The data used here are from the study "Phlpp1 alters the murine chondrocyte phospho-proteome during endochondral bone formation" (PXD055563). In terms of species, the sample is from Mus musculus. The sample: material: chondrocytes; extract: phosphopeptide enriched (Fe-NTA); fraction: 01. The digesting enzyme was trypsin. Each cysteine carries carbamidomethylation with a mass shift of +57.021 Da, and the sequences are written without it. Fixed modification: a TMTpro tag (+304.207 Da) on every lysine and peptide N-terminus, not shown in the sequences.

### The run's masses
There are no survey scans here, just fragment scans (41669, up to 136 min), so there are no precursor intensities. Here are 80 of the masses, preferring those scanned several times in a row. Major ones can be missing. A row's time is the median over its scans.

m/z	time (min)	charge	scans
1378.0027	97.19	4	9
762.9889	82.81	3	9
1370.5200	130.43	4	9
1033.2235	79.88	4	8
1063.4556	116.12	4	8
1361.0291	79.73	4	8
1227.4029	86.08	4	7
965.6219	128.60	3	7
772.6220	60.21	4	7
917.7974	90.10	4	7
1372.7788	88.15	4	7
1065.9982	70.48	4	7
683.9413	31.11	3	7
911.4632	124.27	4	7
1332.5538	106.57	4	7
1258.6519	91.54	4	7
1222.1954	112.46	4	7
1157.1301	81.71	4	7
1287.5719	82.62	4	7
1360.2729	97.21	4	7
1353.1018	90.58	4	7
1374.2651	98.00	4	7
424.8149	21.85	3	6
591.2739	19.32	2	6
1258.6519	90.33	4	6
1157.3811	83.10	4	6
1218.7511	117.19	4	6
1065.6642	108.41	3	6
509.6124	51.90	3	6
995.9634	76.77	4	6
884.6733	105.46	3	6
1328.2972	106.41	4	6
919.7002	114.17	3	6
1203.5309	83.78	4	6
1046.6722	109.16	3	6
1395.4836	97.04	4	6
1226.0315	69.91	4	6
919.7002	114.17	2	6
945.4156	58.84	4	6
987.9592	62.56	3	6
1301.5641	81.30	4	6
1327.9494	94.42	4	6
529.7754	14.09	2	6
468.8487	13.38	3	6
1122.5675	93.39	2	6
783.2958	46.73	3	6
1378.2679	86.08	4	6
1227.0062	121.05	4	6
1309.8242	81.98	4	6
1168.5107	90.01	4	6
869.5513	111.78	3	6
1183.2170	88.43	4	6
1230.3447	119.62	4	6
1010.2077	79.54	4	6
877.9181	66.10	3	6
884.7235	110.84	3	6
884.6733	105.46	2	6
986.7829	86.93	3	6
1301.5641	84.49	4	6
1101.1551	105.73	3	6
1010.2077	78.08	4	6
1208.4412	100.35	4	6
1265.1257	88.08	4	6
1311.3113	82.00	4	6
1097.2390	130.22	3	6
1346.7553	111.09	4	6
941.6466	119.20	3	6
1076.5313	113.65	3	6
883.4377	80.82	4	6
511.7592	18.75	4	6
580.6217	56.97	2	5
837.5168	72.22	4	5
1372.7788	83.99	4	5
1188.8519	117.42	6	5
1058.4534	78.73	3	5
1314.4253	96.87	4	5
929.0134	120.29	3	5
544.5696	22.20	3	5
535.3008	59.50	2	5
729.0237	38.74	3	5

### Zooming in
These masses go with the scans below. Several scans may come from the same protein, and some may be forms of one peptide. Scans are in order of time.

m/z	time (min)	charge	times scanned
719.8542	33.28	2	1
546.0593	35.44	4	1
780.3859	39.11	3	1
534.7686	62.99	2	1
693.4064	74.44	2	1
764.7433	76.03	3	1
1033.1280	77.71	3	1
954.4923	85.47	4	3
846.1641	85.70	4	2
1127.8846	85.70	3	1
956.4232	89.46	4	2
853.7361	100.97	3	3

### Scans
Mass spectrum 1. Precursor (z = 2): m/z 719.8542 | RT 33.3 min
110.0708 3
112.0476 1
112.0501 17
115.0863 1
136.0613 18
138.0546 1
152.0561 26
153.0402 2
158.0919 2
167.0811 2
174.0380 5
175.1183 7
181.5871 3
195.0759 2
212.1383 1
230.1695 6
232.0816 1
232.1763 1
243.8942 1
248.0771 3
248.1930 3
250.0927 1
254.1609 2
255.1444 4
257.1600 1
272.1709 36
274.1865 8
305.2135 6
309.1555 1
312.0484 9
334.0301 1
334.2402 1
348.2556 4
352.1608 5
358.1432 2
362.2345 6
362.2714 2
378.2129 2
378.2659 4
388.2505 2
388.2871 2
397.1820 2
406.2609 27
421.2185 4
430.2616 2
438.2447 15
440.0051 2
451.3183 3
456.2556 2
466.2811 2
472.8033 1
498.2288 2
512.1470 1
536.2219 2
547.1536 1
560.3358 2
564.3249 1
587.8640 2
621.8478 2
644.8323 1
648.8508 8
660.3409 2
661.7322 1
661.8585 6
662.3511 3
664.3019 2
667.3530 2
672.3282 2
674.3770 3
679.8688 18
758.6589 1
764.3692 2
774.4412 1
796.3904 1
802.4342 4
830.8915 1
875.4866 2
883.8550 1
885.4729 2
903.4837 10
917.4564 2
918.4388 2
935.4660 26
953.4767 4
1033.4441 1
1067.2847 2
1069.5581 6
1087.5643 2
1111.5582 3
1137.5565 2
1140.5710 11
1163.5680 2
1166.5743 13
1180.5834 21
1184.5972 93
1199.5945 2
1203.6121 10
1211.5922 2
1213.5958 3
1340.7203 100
Assigned peaks: y2 at 272.1709, b1 at 406.2609, y9-H3PO4 at 935.4660, y4-H3PO4 at 438.2447, b6 at 903.4837, y1 at 175.1183, intact tag at 305.2135, b8-H3PO4 at 1069.5581, b5 at 802.4342, y2-NH3 at 255.1444, a1 at 378.2659, b4 at 674.3770, a6 at 875.4866, y1-NH3 at 158.0919, int PGNQT at 498.2288, int PGNQ at 397.1820, y2-H2O at 254.1609, y6-H3PO4 at 667.3530, b6-H2O at 885.4729, b3 at 560.3358, y4 at 536.2219, y9 at 1033.4441, a5 at 774.4412
Proposed sequence: TPGNQTPS(+79.97)PR (0.99)
Source protein: Probable ATP-dependent RNA helicase DDX20 (Ddx20, Q9JJY4)

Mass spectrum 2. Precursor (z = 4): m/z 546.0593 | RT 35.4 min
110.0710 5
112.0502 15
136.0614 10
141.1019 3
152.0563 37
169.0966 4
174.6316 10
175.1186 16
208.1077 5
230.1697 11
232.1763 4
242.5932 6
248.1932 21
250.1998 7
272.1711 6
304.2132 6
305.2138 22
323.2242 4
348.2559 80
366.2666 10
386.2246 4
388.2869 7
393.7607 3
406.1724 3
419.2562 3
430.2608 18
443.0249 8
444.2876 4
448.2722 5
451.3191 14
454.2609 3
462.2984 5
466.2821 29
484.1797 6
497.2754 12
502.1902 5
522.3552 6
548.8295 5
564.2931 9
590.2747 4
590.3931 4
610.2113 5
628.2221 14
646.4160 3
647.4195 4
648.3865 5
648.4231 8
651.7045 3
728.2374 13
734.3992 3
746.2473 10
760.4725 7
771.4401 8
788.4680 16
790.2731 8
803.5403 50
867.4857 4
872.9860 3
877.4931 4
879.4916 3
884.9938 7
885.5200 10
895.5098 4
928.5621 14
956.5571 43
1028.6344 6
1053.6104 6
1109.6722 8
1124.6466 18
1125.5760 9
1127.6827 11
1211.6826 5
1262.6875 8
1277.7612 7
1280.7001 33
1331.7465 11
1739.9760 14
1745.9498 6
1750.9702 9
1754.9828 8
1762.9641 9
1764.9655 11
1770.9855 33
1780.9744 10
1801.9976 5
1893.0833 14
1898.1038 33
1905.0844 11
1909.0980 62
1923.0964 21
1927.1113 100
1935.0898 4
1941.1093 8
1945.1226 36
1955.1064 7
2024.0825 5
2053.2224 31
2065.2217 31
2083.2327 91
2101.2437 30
Assigned peaks: y4 at 803.5403, b6 at 956.5571, b10-H3PO4 at 1280.7001, intact tag at 305.2138, b8 at 1124.6466, b4 at 788.4680, y1 at 175.1186, a6 at 928.5621, y8-H3PO4 at 1127.6827, b5 at 885.5200, b4-NH3 at 771.4401, a4 at 760.4725, b7 at 1053.6104, y2²⁺ at 304.2132, y10-H3PO4²⁺ at 648.3865, b9 at 1211.6826, b4-NH3²⁺ at 386.2246, y2-NH3 at 590.3931, y4-NH3²⁺ at 393.7607
Proposed sequence: RAQQPAPASS(+79.97)PVKR (0.95)
Source protein: Myocardin-related transcription factor A (Mrtfa, Q8K4J6)

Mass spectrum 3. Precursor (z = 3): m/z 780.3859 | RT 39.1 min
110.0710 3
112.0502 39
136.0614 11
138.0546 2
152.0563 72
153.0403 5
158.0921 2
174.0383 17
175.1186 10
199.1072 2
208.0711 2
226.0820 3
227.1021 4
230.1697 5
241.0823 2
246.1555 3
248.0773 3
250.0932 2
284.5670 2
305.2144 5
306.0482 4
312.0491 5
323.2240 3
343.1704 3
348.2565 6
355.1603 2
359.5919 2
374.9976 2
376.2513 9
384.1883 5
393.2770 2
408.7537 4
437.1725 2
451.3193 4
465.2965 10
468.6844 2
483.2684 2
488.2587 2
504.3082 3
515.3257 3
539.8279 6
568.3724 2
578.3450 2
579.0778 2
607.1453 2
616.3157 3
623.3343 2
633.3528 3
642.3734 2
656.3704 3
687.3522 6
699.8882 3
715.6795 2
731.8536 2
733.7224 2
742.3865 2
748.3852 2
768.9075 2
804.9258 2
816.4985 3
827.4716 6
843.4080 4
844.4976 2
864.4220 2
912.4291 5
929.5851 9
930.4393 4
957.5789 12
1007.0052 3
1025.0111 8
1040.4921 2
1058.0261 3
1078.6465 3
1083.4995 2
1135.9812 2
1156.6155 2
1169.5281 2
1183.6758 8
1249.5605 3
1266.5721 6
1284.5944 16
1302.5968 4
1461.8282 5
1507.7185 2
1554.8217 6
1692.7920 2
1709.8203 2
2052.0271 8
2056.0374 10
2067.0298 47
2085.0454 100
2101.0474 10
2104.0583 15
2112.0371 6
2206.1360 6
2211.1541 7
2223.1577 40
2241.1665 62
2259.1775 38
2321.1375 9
Assigned peaks: y12-H3PO4 at 1284.5944, b6 at 957.5789, y1 at 175.1186, a6 at 929.5851, b1 at 376.2513, b8 at 1183.6758, y6 at 687.3522, b5-NH3 at 827.4716, b12-H3PO4 at 1554.8217, a1 at 348.2565, intact tag at 305.2144, y9-H3PO4 at 930.4393, y8-H3PO4 at 843.4080, b9²⁺ at 656.3704, y5 at 616.3157, b2-NH3 at 515.3257, a5 at 816.4985, y2 at 246.1555, b10²⁺ at 699.8882, y3-NH3 at 343.1704, y4 at 488.2587, y16-H3PO4 at 1709.8203, y1-NH3 at 158.0921, b5 at 844.4976
Proposed sequence: ARPSQLPEQSSS(+79.97)AQQNAR (0.65); else ARPSQLPEQSS(+79.97)SAQQNAR (0.30)
The fragments leave the site open.
Source protein: Isoform 2 of Kinesin-like protein KIF2A (Kif2a, P28740-2)

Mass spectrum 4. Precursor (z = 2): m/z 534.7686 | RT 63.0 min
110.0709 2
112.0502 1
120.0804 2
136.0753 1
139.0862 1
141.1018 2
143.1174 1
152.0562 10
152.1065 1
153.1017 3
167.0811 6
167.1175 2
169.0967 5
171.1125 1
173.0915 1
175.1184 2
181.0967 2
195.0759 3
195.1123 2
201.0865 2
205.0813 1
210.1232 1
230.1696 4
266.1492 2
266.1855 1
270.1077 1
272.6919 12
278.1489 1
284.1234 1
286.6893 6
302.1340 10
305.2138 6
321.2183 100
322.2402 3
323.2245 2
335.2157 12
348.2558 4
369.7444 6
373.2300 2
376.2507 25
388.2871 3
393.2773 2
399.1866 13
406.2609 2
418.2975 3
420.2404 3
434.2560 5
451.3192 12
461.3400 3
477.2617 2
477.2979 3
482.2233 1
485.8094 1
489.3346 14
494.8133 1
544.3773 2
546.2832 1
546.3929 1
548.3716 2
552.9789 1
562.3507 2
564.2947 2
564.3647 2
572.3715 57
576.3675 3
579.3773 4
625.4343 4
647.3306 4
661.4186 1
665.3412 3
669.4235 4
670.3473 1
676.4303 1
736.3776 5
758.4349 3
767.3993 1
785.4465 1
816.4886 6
Assigned peaks: b3-H3PO4 at 572.3715, b1 at 376.2507, b2 at 489.3346, y4 at 399.1866, y3 at 302.1340, intact tag at 305.2138, b4-H3PO4 at 669.4235, a1 at 348.2558, a2 at 461.3400, int PPA at 266.1492, b4 at 767.3993, y2 at 205.0813, y3-H2O at 284.1234, y5-H3PO4 at 482.2233, b3 at 670.3473
Proposed sequence: ALT(+79.97)PPAD (0.99)
Source protein: PDZ and LIM domain protein 7 (Pdlim7, Q3TJD7)

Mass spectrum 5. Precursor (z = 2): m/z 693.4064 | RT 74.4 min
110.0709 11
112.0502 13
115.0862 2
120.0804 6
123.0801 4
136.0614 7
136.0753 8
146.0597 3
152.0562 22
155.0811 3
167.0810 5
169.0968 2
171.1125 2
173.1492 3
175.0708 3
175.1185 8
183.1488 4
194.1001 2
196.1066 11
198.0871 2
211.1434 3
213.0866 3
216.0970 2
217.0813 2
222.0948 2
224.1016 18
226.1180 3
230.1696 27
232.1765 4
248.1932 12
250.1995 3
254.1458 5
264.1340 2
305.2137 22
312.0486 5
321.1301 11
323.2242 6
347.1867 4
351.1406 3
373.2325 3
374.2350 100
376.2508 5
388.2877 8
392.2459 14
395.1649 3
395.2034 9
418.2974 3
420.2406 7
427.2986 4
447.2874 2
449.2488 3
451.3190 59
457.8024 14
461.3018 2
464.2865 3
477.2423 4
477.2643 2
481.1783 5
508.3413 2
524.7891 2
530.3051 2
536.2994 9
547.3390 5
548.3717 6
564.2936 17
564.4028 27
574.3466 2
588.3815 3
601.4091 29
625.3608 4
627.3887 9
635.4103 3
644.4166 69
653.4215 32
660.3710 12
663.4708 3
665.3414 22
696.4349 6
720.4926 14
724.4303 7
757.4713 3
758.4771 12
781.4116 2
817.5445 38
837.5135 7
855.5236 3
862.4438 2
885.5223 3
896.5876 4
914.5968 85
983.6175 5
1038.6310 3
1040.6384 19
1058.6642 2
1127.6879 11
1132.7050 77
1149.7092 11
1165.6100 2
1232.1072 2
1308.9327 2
Assigned peaks: y6 at 914.5968, p-H3PO4²⁺ at 644.4166, y1 at 451.3190, y5 at 817.5445, y2 at 564.4028, intact tag at 305.2137, y6²⁺ at 457.8024, y4 at 720.4926, b5-H3PO4 at 724.4303, b6-H3PO4 at 837.5135, b4-H3PO4 at 625.3608, y3 at 663.4708, int PPGVL at 464.2865
Proposed sequence: S(+79.97)PPGVLK (0.99)
Source protein: TRAF-type zinc finger domain-containing protein 1 (Trafd1, Q3UDK1)

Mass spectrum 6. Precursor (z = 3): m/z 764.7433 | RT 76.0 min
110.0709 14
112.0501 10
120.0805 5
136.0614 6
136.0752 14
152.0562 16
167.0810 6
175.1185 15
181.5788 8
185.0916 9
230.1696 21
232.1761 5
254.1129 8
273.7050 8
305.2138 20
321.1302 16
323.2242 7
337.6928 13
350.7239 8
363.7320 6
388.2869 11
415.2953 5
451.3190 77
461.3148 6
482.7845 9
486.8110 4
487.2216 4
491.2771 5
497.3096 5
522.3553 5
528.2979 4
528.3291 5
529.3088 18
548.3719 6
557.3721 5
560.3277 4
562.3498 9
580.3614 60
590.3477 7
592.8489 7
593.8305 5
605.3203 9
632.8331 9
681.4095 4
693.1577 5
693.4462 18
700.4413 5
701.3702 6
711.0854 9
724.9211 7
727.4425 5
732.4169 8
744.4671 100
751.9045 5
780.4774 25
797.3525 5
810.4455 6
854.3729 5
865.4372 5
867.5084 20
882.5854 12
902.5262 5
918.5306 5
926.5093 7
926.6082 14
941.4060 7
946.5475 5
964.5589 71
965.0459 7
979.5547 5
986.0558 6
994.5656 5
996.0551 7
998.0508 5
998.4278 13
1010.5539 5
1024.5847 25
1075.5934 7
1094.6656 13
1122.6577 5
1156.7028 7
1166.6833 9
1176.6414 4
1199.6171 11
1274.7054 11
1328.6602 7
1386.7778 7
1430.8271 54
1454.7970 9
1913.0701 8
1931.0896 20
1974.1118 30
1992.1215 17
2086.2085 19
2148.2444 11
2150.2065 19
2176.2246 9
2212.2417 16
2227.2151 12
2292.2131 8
Assigned peaks: b4-H3PO4 at 744.4671, y1 at 451.3190, y6 at 964.5589, y2 at 580.3614, y4 at 780.4774, y5 at 867.5084, intact tag at 305.2138, y3 at 693.4462, b7 at 1199.6171, y2-H2O at 562.3498, y6²⁺ at 482.7845, p at 2292.2131, y10-CH4SO at 1386.7778, b8 at 1328.6602, y7-H2O at 1075.5934, b1 at 461.3148, y6-H2O at 946.5475, b2-NH3 at 557.3721, y8-CH4SO at 1176.6414, int PLM(+15.99)E at 487.2216
Proposed sequence: RITS(+79.97)PLM(+15.99)EPSSIEK (0.95)
Source protein: Proteasome subunit alpha type-5 (Psma5, Q9Z2U1)

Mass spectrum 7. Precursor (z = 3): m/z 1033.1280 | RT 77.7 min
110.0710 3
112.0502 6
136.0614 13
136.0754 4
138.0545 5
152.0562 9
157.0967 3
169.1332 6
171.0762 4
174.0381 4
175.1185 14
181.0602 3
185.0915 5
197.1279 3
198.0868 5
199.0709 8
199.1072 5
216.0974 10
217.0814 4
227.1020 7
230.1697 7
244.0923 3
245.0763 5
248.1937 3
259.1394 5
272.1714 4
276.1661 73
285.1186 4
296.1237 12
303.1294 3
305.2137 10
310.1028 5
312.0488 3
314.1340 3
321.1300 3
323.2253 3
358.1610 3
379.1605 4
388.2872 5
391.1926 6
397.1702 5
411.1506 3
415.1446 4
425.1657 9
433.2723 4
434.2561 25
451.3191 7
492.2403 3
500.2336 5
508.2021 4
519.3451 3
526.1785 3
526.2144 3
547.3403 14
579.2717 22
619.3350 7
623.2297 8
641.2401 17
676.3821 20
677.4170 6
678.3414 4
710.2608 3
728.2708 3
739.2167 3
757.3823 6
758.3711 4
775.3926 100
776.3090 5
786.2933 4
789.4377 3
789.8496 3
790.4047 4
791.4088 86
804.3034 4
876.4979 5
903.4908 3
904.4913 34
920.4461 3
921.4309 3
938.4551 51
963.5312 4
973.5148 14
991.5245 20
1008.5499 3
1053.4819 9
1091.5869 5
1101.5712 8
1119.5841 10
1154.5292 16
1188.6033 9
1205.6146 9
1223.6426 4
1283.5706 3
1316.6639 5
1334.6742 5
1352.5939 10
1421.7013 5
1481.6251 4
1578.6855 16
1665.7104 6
Assigned peaks: y7 at 775.3926, b4 at 791.4088, y2 at 276.1661, y8 at 938.4551, b5 at 904.4913, b1 at 434.2561, y5 at 579.2717, b3 at 676.3821, b6 at 991.5245, y14-H3PO4 at 1578.6855, y10 at 1154.5292, y1 at 175.1185, b2 at 547.3403, b6-H2O at 973.5148, int SPE-H2O at 296.1237, intact tag at 305.2137, y12-H3PO4 at 1352.5939, b7 at 1119.5841, int SQ at 216.0974, y9 at 1053.4819, b8-H2O at 1188.6033, b7-H2O at 1101.5712, int TD-H2O at 199.0709, int PE at 227.1020, y3 at 391.1926, y15-H3PO4 at 1665.7104, y7-H2O at 757.3823, int PV-CO at 169.1332, b10 at 1421.7013, y2-NH3 at 259.1394, b9 at 1334.6742, int SP at 185.0915, int SQ-H2O at 198.0868, int ED at 245.0763, int PE-CO at 199.1072, a7 at 1091.5869, a5 at 876.4979, b9-H2O at 1316.6639, int PVSTD at 500.2336, a6 at 963.5312, y6 at 678.3414, int SQS-H2O at 285.1186, y13-H3PO4 at 1481.6251, immonium Y at 136.0754, y7-NH3 at 758.3711, int TD at 217.0814, y14-H3PO4²⁺ at 789.8496, y8-NH3 at 921.4309, int PV at 197.1279, int SP-CO at 157.0967, int SQS at 303.1294, y4 at 492.2403, a2 at 519.3451, int SPE at 314.1340, int PES(+79.97)ETD at 739.2167, y8-H2O at 920.4461, y11 at 1283.5706, int IED at 358.1610
Proposed sequence: EIEDLSQSQSPES(+79.97)ETDYPVSTDTR (0.99)
Source protein: Neurobeachin (Nbea, Q9EPN1)

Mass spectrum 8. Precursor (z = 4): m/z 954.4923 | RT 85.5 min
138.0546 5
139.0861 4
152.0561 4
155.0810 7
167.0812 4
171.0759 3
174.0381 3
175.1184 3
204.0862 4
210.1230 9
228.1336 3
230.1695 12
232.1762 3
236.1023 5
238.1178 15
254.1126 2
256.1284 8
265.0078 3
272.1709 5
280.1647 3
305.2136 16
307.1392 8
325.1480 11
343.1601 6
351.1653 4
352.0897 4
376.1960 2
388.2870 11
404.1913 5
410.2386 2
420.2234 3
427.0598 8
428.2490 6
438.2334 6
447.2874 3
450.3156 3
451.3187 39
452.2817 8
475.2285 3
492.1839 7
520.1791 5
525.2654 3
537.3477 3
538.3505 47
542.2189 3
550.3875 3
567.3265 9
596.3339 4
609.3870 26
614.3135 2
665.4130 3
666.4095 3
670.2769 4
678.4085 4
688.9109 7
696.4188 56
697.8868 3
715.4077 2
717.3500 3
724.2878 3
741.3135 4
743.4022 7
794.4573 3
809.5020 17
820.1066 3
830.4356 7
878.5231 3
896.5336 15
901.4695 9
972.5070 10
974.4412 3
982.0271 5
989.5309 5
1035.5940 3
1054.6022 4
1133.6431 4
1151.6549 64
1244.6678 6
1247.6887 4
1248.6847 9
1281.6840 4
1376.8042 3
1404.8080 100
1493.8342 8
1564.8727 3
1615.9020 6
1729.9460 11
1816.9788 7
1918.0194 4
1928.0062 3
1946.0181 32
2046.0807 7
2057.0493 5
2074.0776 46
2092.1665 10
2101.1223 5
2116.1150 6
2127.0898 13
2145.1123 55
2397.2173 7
Assigned peaks: b8 at 1404.8080, y9 at 1151.6549, y4 at 696.4188, b15 at 2145.1123, y2 at 538.3505, b14 at 2074.0776, y1 at 451.3187, b13 at 1946.0181, y3 at 609.3870, y5 at 809.5020, intact tag at 305.2136, int APS-H2O at 238.1178, y6 at 896.5336, b15-H2O at 2127.0898, b11 at 1729.9460, b7 at 972.5070, b6 at 901.4695, y9-H2O²⁺ at 567.3265, int APS at 256.1284, b1 at 452.2817, b12 at 1816.9788, int PG at 155.0810, a14 at 2046.0807, b4 at 743.4022, b5 at 830.4356, int PGTS at 343.1601, b10 at 1615.9020, int PSS(+79.97)PA at 520.1791, b14-NH3 at 2057.0493, a13 at 1918.0194, y9-H2O at 1133.6431, b3 at 596.3339, int PNNSEQ at 670.2769, y4-H2O at 678.4085, int PSS(+79.97) at 352.0897, y8 at 1054.6022, a8 at 1376.8042, int PNNSE at 542.2189, b13-H2O at 1928.0062, y6-H2O at 878.5231, a4 at 715.4077
Proposed sequence: FSGFSAAKPNNSEQAPSS(+79.97)PAPGTSLSASK (0.80); else FSGFSAAKPNNSEQAPS(+79.97)SPAPGTSLSASK (0.15)
The fragments leave the site open.
Source protein: DNA ligase 3 (Lig3, P97386)

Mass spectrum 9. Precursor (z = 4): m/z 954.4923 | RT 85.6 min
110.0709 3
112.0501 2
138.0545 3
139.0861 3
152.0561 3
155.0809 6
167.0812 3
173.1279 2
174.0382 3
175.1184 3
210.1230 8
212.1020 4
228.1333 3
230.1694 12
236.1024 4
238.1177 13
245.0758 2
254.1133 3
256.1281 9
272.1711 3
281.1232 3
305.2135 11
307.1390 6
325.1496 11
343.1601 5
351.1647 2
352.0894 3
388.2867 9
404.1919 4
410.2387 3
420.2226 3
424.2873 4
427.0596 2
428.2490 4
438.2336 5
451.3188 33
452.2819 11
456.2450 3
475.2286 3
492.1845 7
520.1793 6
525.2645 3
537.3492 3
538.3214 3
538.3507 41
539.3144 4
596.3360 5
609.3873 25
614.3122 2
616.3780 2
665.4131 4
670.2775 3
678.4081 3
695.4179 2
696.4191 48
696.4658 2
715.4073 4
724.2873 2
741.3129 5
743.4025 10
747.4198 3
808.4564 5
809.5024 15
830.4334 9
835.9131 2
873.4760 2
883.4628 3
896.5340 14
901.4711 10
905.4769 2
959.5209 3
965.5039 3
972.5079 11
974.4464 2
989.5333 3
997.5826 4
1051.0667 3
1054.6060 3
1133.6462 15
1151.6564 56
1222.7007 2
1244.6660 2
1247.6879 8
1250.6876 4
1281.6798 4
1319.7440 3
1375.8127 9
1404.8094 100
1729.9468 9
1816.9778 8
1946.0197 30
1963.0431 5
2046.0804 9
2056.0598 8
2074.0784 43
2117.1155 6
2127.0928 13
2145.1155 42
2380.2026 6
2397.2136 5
Assigned peaks: b8 at 1404.8094, y9 at 1151.6564, y4 at 696.4191, b14 at 2074.0784, b15 at 2145.1155, y2 at 538.3507, y1 at 451.3188, b13 at 1946.0197, y3 at 609.3873, y5 at 809.5024, y9-H2O at 1133.6462, y6 at 896.5340, int APS-H2O at 238.1177, b15-H2O at 2127.0928, b7 at 972.5079, intact tag at 305.2135, b1 at 452.2819, b4 at 743.4025, b6 at 901.4711, b11 at 1729.9468, b5 at 830.4334, int APS at 256.1281, a14 at 2046.0804, b14-H2O at 2056.0598, b12 at 1816.9778, int PSS(+79.97)PA at 520.1793, int PG at 155.0809, a15 at 2117.1155, b10²⁺ at 808.4564, int PGTS at 343.1601, b3 at 596.3360, int PN at 212.1020, a1 at 424.2873, b2 at 539.3144, y7 at 997.5826, a4 at 715.4073, y8 at 1054.6060, int PGTSL at 456.2450, int PNNSEQ at 670.2775, int PSS(+79.97) at 352.0894, b6-H2O at 883.4628, y11 at 1319.7440, y4-H2O at 678.4081, y14²⁺ at 835.9131, a6 at 873.4760, y10 at 1222.7007
Proposed sequence: FSGFSAAKPNNSEQAPSS(+79.97)PAPGTSLSASK (0.80); else FSGFSAAKPNNSEQAPS(+79.97)SPAPGTSLSASK (0.20)
The fragments leave the site open.
Source protein: DNA ligase 3 (Lig3, P97386)

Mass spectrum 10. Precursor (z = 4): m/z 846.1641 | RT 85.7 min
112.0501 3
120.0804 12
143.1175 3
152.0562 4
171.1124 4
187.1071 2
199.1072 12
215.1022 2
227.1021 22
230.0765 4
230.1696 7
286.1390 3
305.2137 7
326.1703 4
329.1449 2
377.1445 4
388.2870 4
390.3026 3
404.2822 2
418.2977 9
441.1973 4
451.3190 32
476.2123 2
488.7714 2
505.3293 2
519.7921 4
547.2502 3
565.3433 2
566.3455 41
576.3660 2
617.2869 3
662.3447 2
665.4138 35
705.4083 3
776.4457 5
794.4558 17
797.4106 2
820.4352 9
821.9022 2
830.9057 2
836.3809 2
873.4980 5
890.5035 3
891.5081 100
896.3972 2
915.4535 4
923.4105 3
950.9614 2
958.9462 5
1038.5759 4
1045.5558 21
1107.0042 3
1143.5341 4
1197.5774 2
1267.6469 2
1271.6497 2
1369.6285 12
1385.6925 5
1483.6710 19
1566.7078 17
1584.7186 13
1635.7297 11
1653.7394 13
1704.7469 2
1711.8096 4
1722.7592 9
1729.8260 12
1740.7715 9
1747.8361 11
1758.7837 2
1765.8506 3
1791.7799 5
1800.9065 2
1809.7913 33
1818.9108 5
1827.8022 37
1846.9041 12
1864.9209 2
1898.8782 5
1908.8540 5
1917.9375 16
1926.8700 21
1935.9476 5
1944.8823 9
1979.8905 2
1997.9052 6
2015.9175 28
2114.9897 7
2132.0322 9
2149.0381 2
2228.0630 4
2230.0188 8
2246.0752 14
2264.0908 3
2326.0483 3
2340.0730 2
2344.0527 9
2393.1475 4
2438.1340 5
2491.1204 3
Assigned peaks: y5 at 891.5081, y2 at 566.3455, b14-H2O at 1827.8022, y3 at 665.4138, y1 at 451.3190, b16 at 2015.9175, int PE at 227.1021, b15-H2O at 1926.8700, b7-H3PO4 at 1045.5558, b10 at 1483.6710, b11-H2O at 1566.7078, y4 at 794.4558, b16-H3PO4 at 1917.9375, b19-H3PO4 at 2246.0752, b12-H2O at 1653.7394, b11 at 1584.7186, int PE-CO at 199.1072, b15-H3PO4 at 1846.9041, immonium F at 120.0804, b9 at 1369.6285, b14-H3PO4 at 1747.8361, b18-H3PO4 at 2132.0322, b15 at 1944.8823, b13-H2O at 1740.7715, b19 at 2344.0527, b5 at 820.4352, b1 at 418.2977, b18 at 2230.0188, b17 at 2114.9897, intact tag at 305.2137, b16-H2O at 1997.9052, y5-H2O at 873.4980, y4-H2O at 776.4457, b10-H3PO4 at 1385.6925, int PEV at 326.1703, int PEVD at 441.1973, b7 at 1143.5341, b20-H3PO4 at 2393.1475, y6 at 1038.5759, int VA at 171.1124, y6²⁺ at 519.7921, int DNF at 377.1445, int DN at 230.0765, int VA-CO at 143.1175, b19-H2O at 2326.0483, b4 at 705.4083, b20 at 2491.1204, b18-NH3²⁺ at 1107.0042, b14²⁺ at 923.4105, a1 at 390.3026, int AVD at 286.1390, int VDN at 329.1449, b2 at 505.3293, y8 at 1267.6469, b13-H3PO4²⁺ at 830.9057, b3 at 576.3660, b13 at 1758.7837, b9-H3PO4 at 1271.6497, int SV at 187.1071, b6²⁺ at 488.7714, b12²⁺ at 836.3809, int VD at 215.1022, int VDNF at 476.2123
Proposed sequence: ISAEDRS(+79.97)PENTSSSVAVDNFPEVDK (0.99)
Source protein: Coiled-coil domain-containing protein 186 (Ccdc186, Q8C9S4)

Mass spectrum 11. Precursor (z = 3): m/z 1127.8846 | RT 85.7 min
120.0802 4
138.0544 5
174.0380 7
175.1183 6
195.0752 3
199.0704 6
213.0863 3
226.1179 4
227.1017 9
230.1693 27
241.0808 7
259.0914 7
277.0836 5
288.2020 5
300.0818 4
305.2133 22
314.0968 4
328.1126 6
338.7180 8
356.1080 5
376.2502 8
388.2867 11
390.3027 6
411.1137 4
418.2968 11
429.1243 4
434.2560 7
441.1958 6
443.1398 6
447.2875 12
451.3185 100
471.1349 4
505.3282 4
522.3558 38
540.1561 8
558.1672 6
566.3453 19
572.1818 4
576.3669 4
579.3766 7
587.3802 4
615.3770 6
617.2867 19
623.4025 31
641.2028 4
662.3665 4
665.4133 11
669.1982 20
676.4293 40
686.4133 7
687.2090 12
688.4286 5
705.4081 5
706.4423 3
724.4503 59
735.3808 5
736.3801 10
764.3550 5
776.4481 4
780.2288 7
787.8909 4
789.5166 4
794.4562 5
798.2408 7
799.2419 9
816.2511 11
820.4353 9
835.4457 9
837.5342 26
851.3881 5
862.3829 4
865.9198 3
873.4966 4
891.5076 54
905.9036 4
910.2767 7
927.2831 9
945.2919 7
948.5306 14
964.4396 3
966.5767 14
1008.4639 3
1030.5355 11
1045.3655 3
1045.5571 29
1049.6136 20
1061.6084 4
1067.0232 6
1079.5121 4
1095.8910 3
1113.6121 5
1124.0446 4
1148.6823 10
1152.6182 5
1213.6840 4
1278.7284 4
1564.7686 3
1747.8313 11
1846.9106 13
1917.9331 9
Assigned peaks: y1 at 451.3185, y5 at 891.5076, b7-H3PO4 at 1045.5571, intact tag at 305.2133, y2 at 566.3453, b15-H3PO4 at 1846.9106, y3 at 665.4133, b14-H3PO4 at 1747.8313, b1 at 418.2968, b5 at 820.4353, b16-H3PO4 at 1917.9331, a1 at 390.3027, int PEVD at 441.1958, y4 at 794.4562, y7 at 1152.6182, b4 at 705.4081, y5-H2O at 873.4966, b2 at 505.3282, y4-H2O at 776.4481, immonium F at 120.0802, b3 at 576.3669, b15-NH3²⁺ at 964.4396, b16²⁺ at 1008.4639
Proposed sequence: ISAEDRS(+79.97)PENTSSSVAVDNFPEVDK (0.45); else ISAEDRSPENTSSS(+79.97)VAVDNFPEVDK (0.15); else ISAEDRSPENTS(+79.97)SSVAVDNFPEVDK (0.15); else ISAEDRSPENTSS(+79.97)SVAVDNFPEVDK (0.15)
The fragments leave the site open.
Source protein: Coiled-coil domain-containing protein 186 (Ccdc186, Q8C9S4)

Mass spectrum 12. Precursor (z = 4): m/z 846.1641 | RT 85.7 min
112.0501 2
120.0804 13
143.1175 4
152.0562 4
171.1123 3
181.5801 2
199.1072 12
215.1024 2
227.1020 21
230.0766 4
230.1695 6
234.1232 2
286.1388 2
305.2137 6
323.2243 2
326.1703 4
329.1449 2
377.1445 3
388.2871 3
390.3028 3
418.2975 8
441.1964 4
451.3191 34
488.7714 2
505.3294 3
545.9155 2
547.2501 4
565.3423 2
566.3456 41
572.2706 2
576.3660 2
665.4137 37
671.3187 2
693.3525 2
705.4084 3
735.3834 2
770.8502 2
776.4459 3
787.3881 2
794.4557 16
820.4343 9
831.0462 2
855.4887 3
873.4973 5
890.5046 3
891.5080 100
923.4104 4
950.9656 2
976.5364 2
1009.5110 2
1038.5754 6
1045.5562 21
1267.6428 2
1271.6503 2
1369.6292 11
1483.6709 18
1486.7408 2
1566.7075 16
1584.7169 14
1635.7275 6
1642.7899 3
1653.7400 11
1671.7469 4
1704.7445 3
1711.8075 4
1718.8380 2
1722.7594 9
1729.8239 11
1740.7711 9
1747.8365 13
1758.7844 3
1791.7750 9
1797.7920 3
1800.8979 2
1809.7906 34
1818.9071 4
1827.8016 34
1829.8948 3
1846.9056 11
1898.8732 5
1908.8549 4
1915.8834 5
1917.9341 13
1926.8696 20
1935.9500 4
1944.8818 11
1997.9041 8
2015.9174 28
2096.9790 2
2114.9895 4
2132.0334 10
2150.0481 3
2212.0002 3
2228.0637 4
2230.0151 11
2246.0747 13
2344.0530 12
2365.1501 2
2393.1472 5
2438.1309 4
The same precursor as scan 10 and at about the same time. Shared peaks include that scan's b19, y1, y2, y3, y4, y5, y6 and y8.
Assigned peaks: y5 at 891.5080, y2 at 566.3456, y3 at 665.4137, y1 at 451.3191, b14-H2O at 1827.8016, b16 at 2015.9174, int PE at 227.1020, b7-H3PO4 at 1045.5562, b15-H2O at 1926.8696, b10 at 1483.6709, y4 at 794.4557, b11-H2O at 1566.7075, b11 at 1584.7169, immonium F at 120.0804, b16-H3PO4 at 1917.9341, b19-H3PO4 at 2246.0747, b14-H3PO4 at 1747.8365, b19 at 2344.0530, int PE-CO at 199.1072, b12-H2O at 1653.7400, b15 at 1944.8818, b9 at 1369.6292, b15-H3PO4 at 1846.9056, b18 at 2230.0151, b18-H3PO4 at 2132.0334, b5 at 820.4343, b13-H2O at 1740.7711, b16-H2O at 1997.9041, b1 at 418.2975, intact tag at 305.2137, y6 at 1038.5754, b20-H3PO4 at 2393.1472, y5-H2O at 873.4973, b12 at 1671.7469, b14²⁺ at 923.4104, int VA-CO at 143.1175, b17 at 2114.9895, int DN at 230.0766, int PEV at 326.1703, int PEVD at 441.1964, int VA at 171.1123, a1 at 390.3028, y4-H2O at 776.4459, int DNF at 377.1445, b4 at 705.4084, b18-H2O at 2212.0002, b13 at 1758.7844, b2 at 505.3294, b9-H3PO4 at 1271.6503, int VDN at 329.1449, b6²⁺ at 488.7714, b17-H2O at 2096.9790, b7²⁺ at 572.2706, int AVD at 286.1388, int VD at 215.1024, b11-H3PO4 at 1486.7408, b6 at 976.5364, b3 at 576.3660, b10-H3PO4²⁺ at 693.3525, y8 at 1267.6428, b12-H3PO4²⁺ at 787.3881
Proposed sequence: ISAEDRS(+79.97)PENTSSSVAVDNFPEVDK (0.99)
Source protein: Coiled-coil domain-containing protein 186 (Ccdc186, Q8C9S4)

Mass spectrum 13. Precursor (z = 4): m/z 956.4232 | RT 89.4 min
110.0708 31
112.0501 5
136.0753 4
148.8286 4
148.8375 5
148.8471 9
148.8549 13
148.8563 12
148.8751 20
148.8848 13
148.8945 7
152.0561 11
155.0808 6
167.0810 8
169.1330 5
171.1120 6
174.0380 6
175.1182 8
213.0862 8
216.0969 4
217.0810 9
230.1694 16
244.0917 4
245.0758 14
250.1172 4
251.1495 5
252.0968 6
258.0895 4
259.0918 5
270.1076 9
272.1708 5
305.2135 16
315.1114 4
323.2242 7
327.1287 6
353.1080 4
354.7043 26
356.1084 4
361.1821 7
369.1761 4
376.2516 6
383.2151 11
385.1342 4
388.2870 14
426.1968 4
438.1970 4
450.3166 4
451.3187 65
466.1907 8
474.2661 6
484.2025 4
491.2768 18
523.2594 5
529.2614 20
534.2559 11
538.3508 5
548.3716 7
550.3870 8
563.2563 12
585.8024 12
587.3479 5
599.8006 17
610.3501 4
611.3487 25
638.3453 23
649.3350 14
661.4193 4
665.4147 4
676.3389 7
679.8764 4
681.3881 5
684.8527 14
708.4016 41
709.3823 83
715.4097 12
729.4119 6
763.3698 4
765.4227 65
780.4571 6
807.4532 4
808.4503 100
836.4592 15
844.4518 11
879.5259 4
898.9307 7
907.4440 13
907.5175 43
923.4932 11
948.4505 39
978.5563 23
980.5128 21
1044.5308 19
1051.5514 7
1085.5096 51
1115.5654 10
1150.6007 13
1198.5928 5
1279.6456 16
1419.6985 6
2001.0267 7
Assigned peaks: b5 at 808.4503, b4 at 709.3823, y4 at 765.4227, y1 at 451.3187, b6 at 907.5175, y3 at 708.4016, y3²⁺ at 354.7043, y2 at 611.3487, b7 at 978.5563, b3 at 638.3453, y7 at 980.5128, b2 at 491.2768, intact tag at 305.2135, b10 at 1279.6456, y5 at 836.4592, int DE at 245.0758, b9 at 1150.6007, y6 at 923.4932, y4²⁺ at 383.2151, int DE-CO at 217.0810, y8 at 1051.5514, int GP at 155.0808, a5 at 780.4571, b12-H3PO4 at 1419.6985, int AV at 171.1120, b1 at 376.2516, a4 at 681.3881, a3 at 610.3501, int PC at 258.0895, a6 at 879.5259, int TGG at 216.0969, int EN at 244.0917, int GPC at 315.1114
Proposed sequence: ADFAVVAGDEAS(+79.97)PTTGGS(+79.97)SGENEGTAGSAGPCK (0.25); else ADFAVVAGDEAS(+79.97)PTTGGSS(+79.97)GENEGTAGSAGPCK (0.25); else ADFAVVAGDEAS(+79.97)PT(+79.97)TGGSSGENEGTAGSAGPCK (0.15); else ADFAVVAGDEAS(+79.97)PTT(+79.97)GGSSGENEGTAGSAGPCK (0.15)
The fragments leave the site open.
Source protein: DNA ligase 3 (Lig3, P97386), if the peptide is right

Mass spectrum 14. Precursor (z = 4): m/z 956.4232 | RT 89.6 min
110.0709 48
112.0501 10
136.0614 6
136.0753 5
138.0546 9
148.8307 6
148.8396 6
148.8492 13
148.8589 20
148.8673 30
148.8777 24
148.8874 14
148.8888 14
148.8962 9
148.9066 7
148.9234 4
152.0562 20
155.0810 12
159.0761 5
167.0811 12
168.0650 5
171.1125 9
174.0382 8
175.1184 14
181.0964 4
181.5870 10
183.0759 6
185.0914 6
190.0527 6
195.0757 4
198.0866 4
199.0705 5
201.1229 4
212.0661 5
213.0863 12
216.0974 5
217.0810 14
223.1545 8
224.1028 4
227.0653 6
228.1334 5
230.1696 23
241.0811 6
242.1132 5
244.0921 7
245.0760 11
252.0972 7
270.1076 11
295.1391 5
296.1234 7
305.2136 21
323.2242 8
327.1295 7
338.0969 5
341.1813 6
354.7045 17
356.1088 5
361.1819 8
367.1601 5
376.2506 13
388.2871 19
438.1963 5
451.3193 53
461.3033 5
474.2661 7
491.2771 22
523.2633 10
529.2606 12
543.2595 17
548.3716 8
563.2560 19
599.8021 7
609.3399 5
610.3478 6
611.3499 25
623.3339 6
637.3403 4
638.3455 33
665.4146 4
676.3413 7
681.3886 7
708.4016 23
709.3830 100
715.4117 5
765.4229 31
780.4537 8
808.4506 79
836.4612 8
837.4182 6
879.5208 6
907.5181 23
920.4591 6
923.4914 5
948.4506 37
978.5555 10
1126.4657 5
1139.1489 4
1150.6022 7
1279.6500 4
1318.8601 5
Assigned peaks: b4 at 709.3830, b5 at 808.4506, y1 at 451.3193, b3 at 638.3455, y4 at 765.4229, y2 at 611.3499, b6 at 907.5181, y3 at 708.4016, b2 at 491.2771, intact tag at 305.2136, y3²⁺ at 354.7045, b1 at 376.2506, b7 at 978.5555, y5 at 836.4612, a5 at 780.4537, a4 at 681.3886, b9 at 1150.6022, int AGD at 244.0921, a6 at 879.5208, a3 at 610.3478, int TGG at 216.0974, y6 at 923.4914, int VAG at 228.1334, int TGG-H2O at 198.0866, b10 at 1279.6500
Proposed sequence: ADFAVVAGDEAS(+79.97)PTTGGS(+79.97)SGENEGTAGSAGPCK (0.20); else ADFAVVAGDEAS(+79.97)PTTGGSS(+79.97)GENEGTAGSAGPCK (0.20); else ADFAVVAGDEAS(+79.97)PT(+79.97)TGGSSGENEGTAGSAGPCK (0.10); else ADFAVVAGDEAS(+79.97)PTT(+79.97)GGSSGENEGTAGSAGPCK (0.10)
The fragments leave the site open.
Source protein: DNA ligase 3 (Lig3, P97386), if the peptide is right

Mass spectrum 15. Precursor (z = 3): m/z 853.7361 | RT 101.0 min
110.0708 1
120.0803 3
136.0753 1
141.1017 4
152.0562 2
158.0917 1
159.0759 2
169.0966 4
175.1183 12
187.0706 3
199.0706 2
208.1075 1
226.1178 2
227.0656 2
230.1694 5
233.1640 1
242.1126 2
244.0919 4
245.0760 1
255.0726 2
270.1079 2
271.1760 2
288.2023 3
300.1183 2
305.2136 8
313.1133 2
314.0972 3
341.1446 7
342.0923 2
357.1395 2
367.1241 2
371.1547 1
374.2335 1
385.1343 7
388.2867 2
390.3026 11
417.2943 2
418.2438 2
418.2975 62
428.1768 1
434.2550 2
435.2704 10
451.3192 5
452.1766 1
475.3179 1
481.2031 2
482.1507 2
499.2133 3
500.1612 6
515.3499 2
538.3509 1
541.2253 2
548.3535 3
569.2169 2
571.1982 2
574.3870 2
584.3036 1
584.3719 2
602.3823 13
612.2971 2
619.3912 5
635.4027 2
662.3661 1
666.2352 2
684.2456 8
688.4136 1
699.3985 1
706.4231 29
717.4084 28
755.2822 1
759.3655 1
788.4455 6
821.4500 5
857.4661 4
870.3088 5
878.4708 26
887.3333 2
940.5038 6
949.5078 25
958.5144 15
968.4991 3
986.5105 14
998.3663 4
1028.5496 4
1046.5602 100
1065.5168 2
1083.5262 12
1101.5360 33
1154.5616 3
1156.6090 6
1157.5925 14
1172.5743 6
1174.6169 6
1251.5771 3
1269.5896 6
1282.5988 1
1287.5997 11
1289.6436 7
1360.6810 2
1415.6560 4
Assigned peaks: y10 at 1046.5602, b1 at 418.2975, b8-H3PO4 at 1101.5360, y6 at 706.4231, b4 at 717.4084, y8 at 878.4708, y9 at 949.5078, y11-NH3 at 1157.5925, b7-H3PO4 at 986.5105, b3 at 602.3823, y1 at 175.1183, b10-H3PO4 at 1287.5997, a1 at 390.3026, y3 at 435.2704, intact tag at 305.2136, y12 at 1289.6436, int DQP at 341.1446, y11-H2O at 1156.6090, b5 at 788.4455, y11 at 1174.6169, b9-H3PO4 at 1172.5743, y7 at 821.4500, y5 at 619.3912, int PA-CO at 141.1017, b11-H3PO4 at 1415.6560, b6-H3PO4 at 857.4661, int DQ at 244.0919, y10-H2O at 1028.5496, int PA at 169.0966, immonium F at 120.0803, y2 at 288.2023, int DA at 187.0706, int PAGDSA at 499.2133, y4 at 548.3535, int ED-H2O at 227.0656, y2-NH3 at 271.1760, int PSD at 300.1183, y3-NH3 at 418.2438, int QP at 226.1178, b3-H2O at 584.3719, int SA at 159.0759, a3 at 574.3870, y13 at 1360.6810, b2 at 515.3499, int PSDA at 371.1547, b4-H2O at 699.3985, int ED at 245.0760, int PAGDS at 428.1768, y1-NH3 at 158.0917, y6-H2O at 688.4136
Proposed sequence: LPSDAS(+79.97)EDADQPAGDSAIFLR (0.99)
Source protein: Coiled-coil domain-containing protein 22 (Ccdc22, Q9JIG7)

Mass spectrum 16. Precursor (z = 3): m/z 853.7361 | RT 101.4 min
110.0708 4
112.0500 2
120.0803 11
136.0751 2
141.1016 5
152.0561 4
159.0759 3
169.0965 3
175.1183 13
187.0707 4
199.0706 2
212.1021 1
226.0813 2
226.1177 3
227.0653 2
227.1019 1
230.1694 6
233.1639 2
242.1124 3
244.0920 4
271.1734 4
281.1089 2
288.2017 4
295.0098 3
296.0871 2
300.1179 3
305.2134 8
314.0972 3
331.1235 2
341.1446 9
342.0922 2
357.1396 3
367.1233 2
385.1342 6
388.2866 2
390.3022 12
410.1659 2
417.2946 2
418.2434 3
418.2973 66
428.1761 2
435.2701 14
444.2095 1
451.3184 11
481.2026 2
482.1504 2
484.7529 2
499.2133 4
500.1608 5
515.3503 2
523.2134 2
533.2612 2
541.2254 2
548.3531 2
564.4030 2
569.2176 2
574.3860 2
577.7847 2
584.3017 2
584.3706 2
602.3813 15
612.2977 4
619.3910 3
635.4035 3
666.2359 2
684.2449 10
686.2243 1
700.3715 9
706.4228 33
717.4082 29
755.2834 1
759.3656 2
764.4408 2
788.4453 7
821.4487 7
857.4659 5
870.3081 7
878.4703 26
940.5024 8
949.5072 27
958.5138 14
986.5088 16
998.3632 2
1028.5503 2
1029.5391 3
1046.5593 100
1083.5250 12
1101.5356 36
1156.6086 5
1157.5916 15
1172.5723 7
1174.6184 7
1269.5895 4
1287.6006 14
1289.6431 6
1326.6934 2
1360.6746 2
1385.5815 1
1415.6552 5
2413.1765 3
Same precursor as scan 15 and at about the same time. Shared peaks include that scan's y6, y7, y8, y9, y10, y11, y12 and y13.
Assigned peaks: y10 at 1046.5593, b1 at 418.2973, b8-H3PO4 at 1101.5356, y6 at 706.4228, b4 at 717.4082, y9 at 949.5072, y8 at 878.4703, b7-H3PO4 at 986.5088, b3 at 602.3813, y11-NH3 at 1157.5916, b10-H3PO4 at 1287.6006, y3 at 435.2701, y1 at 175.1183, a1 at 390.3022, immonium F at 120.0803, int DQP at 341.1446, intact tag at 305.2134, b9-H3PO4 at 1172.5723, y11 at 1174.6184, y7 at 821.4487, b5 at 788.4453, y12 at 1289.6431, y11-H2O at 1156.6086, b11-H3PO4 at 1415.6552, b6-H3PO4 at 857.4659, int PA-CO at 141.1016, int PAGDSA at 499.2133, int DA at 187.0707, int DQ at 244.0920, y2-NH3 at 271.1734, y2 at 288.2017, y3-NH3 at 418.2434, int PA at 169.0965, int QP at 226.1177, int PSD at 300.1179, int SA at 159.0759, y5 at 619.3910, y10-NH3 at 1029.5391, y4 at 548.3531, y13 at 1360.6746, int PAGDS at 428.1761, y10-H2O at 1028.5503, b3-H2O at 584.3706, int AGDS at 331.1235, a3 at 574.3860, b2 at 515.3503, b10 at 1385.5815
Proposed sequence: LPSDAS(+79.97)EDADQPAGDSAIFLR (0.99)
Source protein: Coiled-coil domain-containing protein 22 (Ccdc22, Q9JIG7)

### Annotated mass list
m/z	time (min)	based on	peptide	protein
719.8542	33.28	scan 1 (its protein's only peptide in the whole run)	TPGNQTPS(+79.97)PR	Ddx20 (rests on one peptide)
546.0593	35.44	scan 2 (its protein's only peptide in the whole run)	RAQQPAPASS(+79.97)PVKR	Mrtfa (rests on one peptide)
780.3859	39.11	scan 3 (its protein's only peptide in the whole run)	ARPSQLPEQSSS(+79.97)AQQNAR (site uncertain)	Kif2a (rests on one peptide)
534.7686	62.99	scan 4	ALT(+79.97)PPAD	Pdlim7
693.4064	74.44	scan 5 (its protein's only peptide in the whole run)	S(+79.97)PPGVLK	Trafd1 (rests on one peptide)
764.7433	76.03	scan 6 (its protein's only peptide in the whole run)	RITS(+79.97)PLM(+15.99)EPSSIEK	Psma5 (rests on one peptide)
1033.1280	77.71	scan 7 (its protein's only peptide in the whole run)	EIEDLSQSQSPES(+79.97)ETDYPVSTDTR	Nbea (rests on one peptide)
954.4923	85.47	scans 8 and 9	FSGFSAAKPNNSEQAPSS(+79.97)PAPGTSLSASK (site uncertain)	Lig3
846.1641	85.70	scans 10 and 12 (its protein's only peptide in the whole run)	ISAEDRS(+79.97)PENTSSSVAVDNFPEVDK	Ccdc186 (rests on one peptide)
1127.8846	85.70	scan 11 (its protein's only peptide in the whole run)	ISAEDRS(+79.97)PENTSSSVAVDNFPEVDK (site uncertain)	Ccdc186 (rests on one peptide)
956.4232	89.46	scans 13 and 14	ADFAVVAGDEAS(+79.97)PTTGGS(+79.97)SGENEGTAGSAGPCK (only a guess)	Lig3, if the peptide is right
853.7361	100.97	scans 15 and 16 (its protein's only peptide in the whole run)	LPSDAS(+79.97)EDADQPAGDSAIFLR	Ccdc22 (rests on one peptide)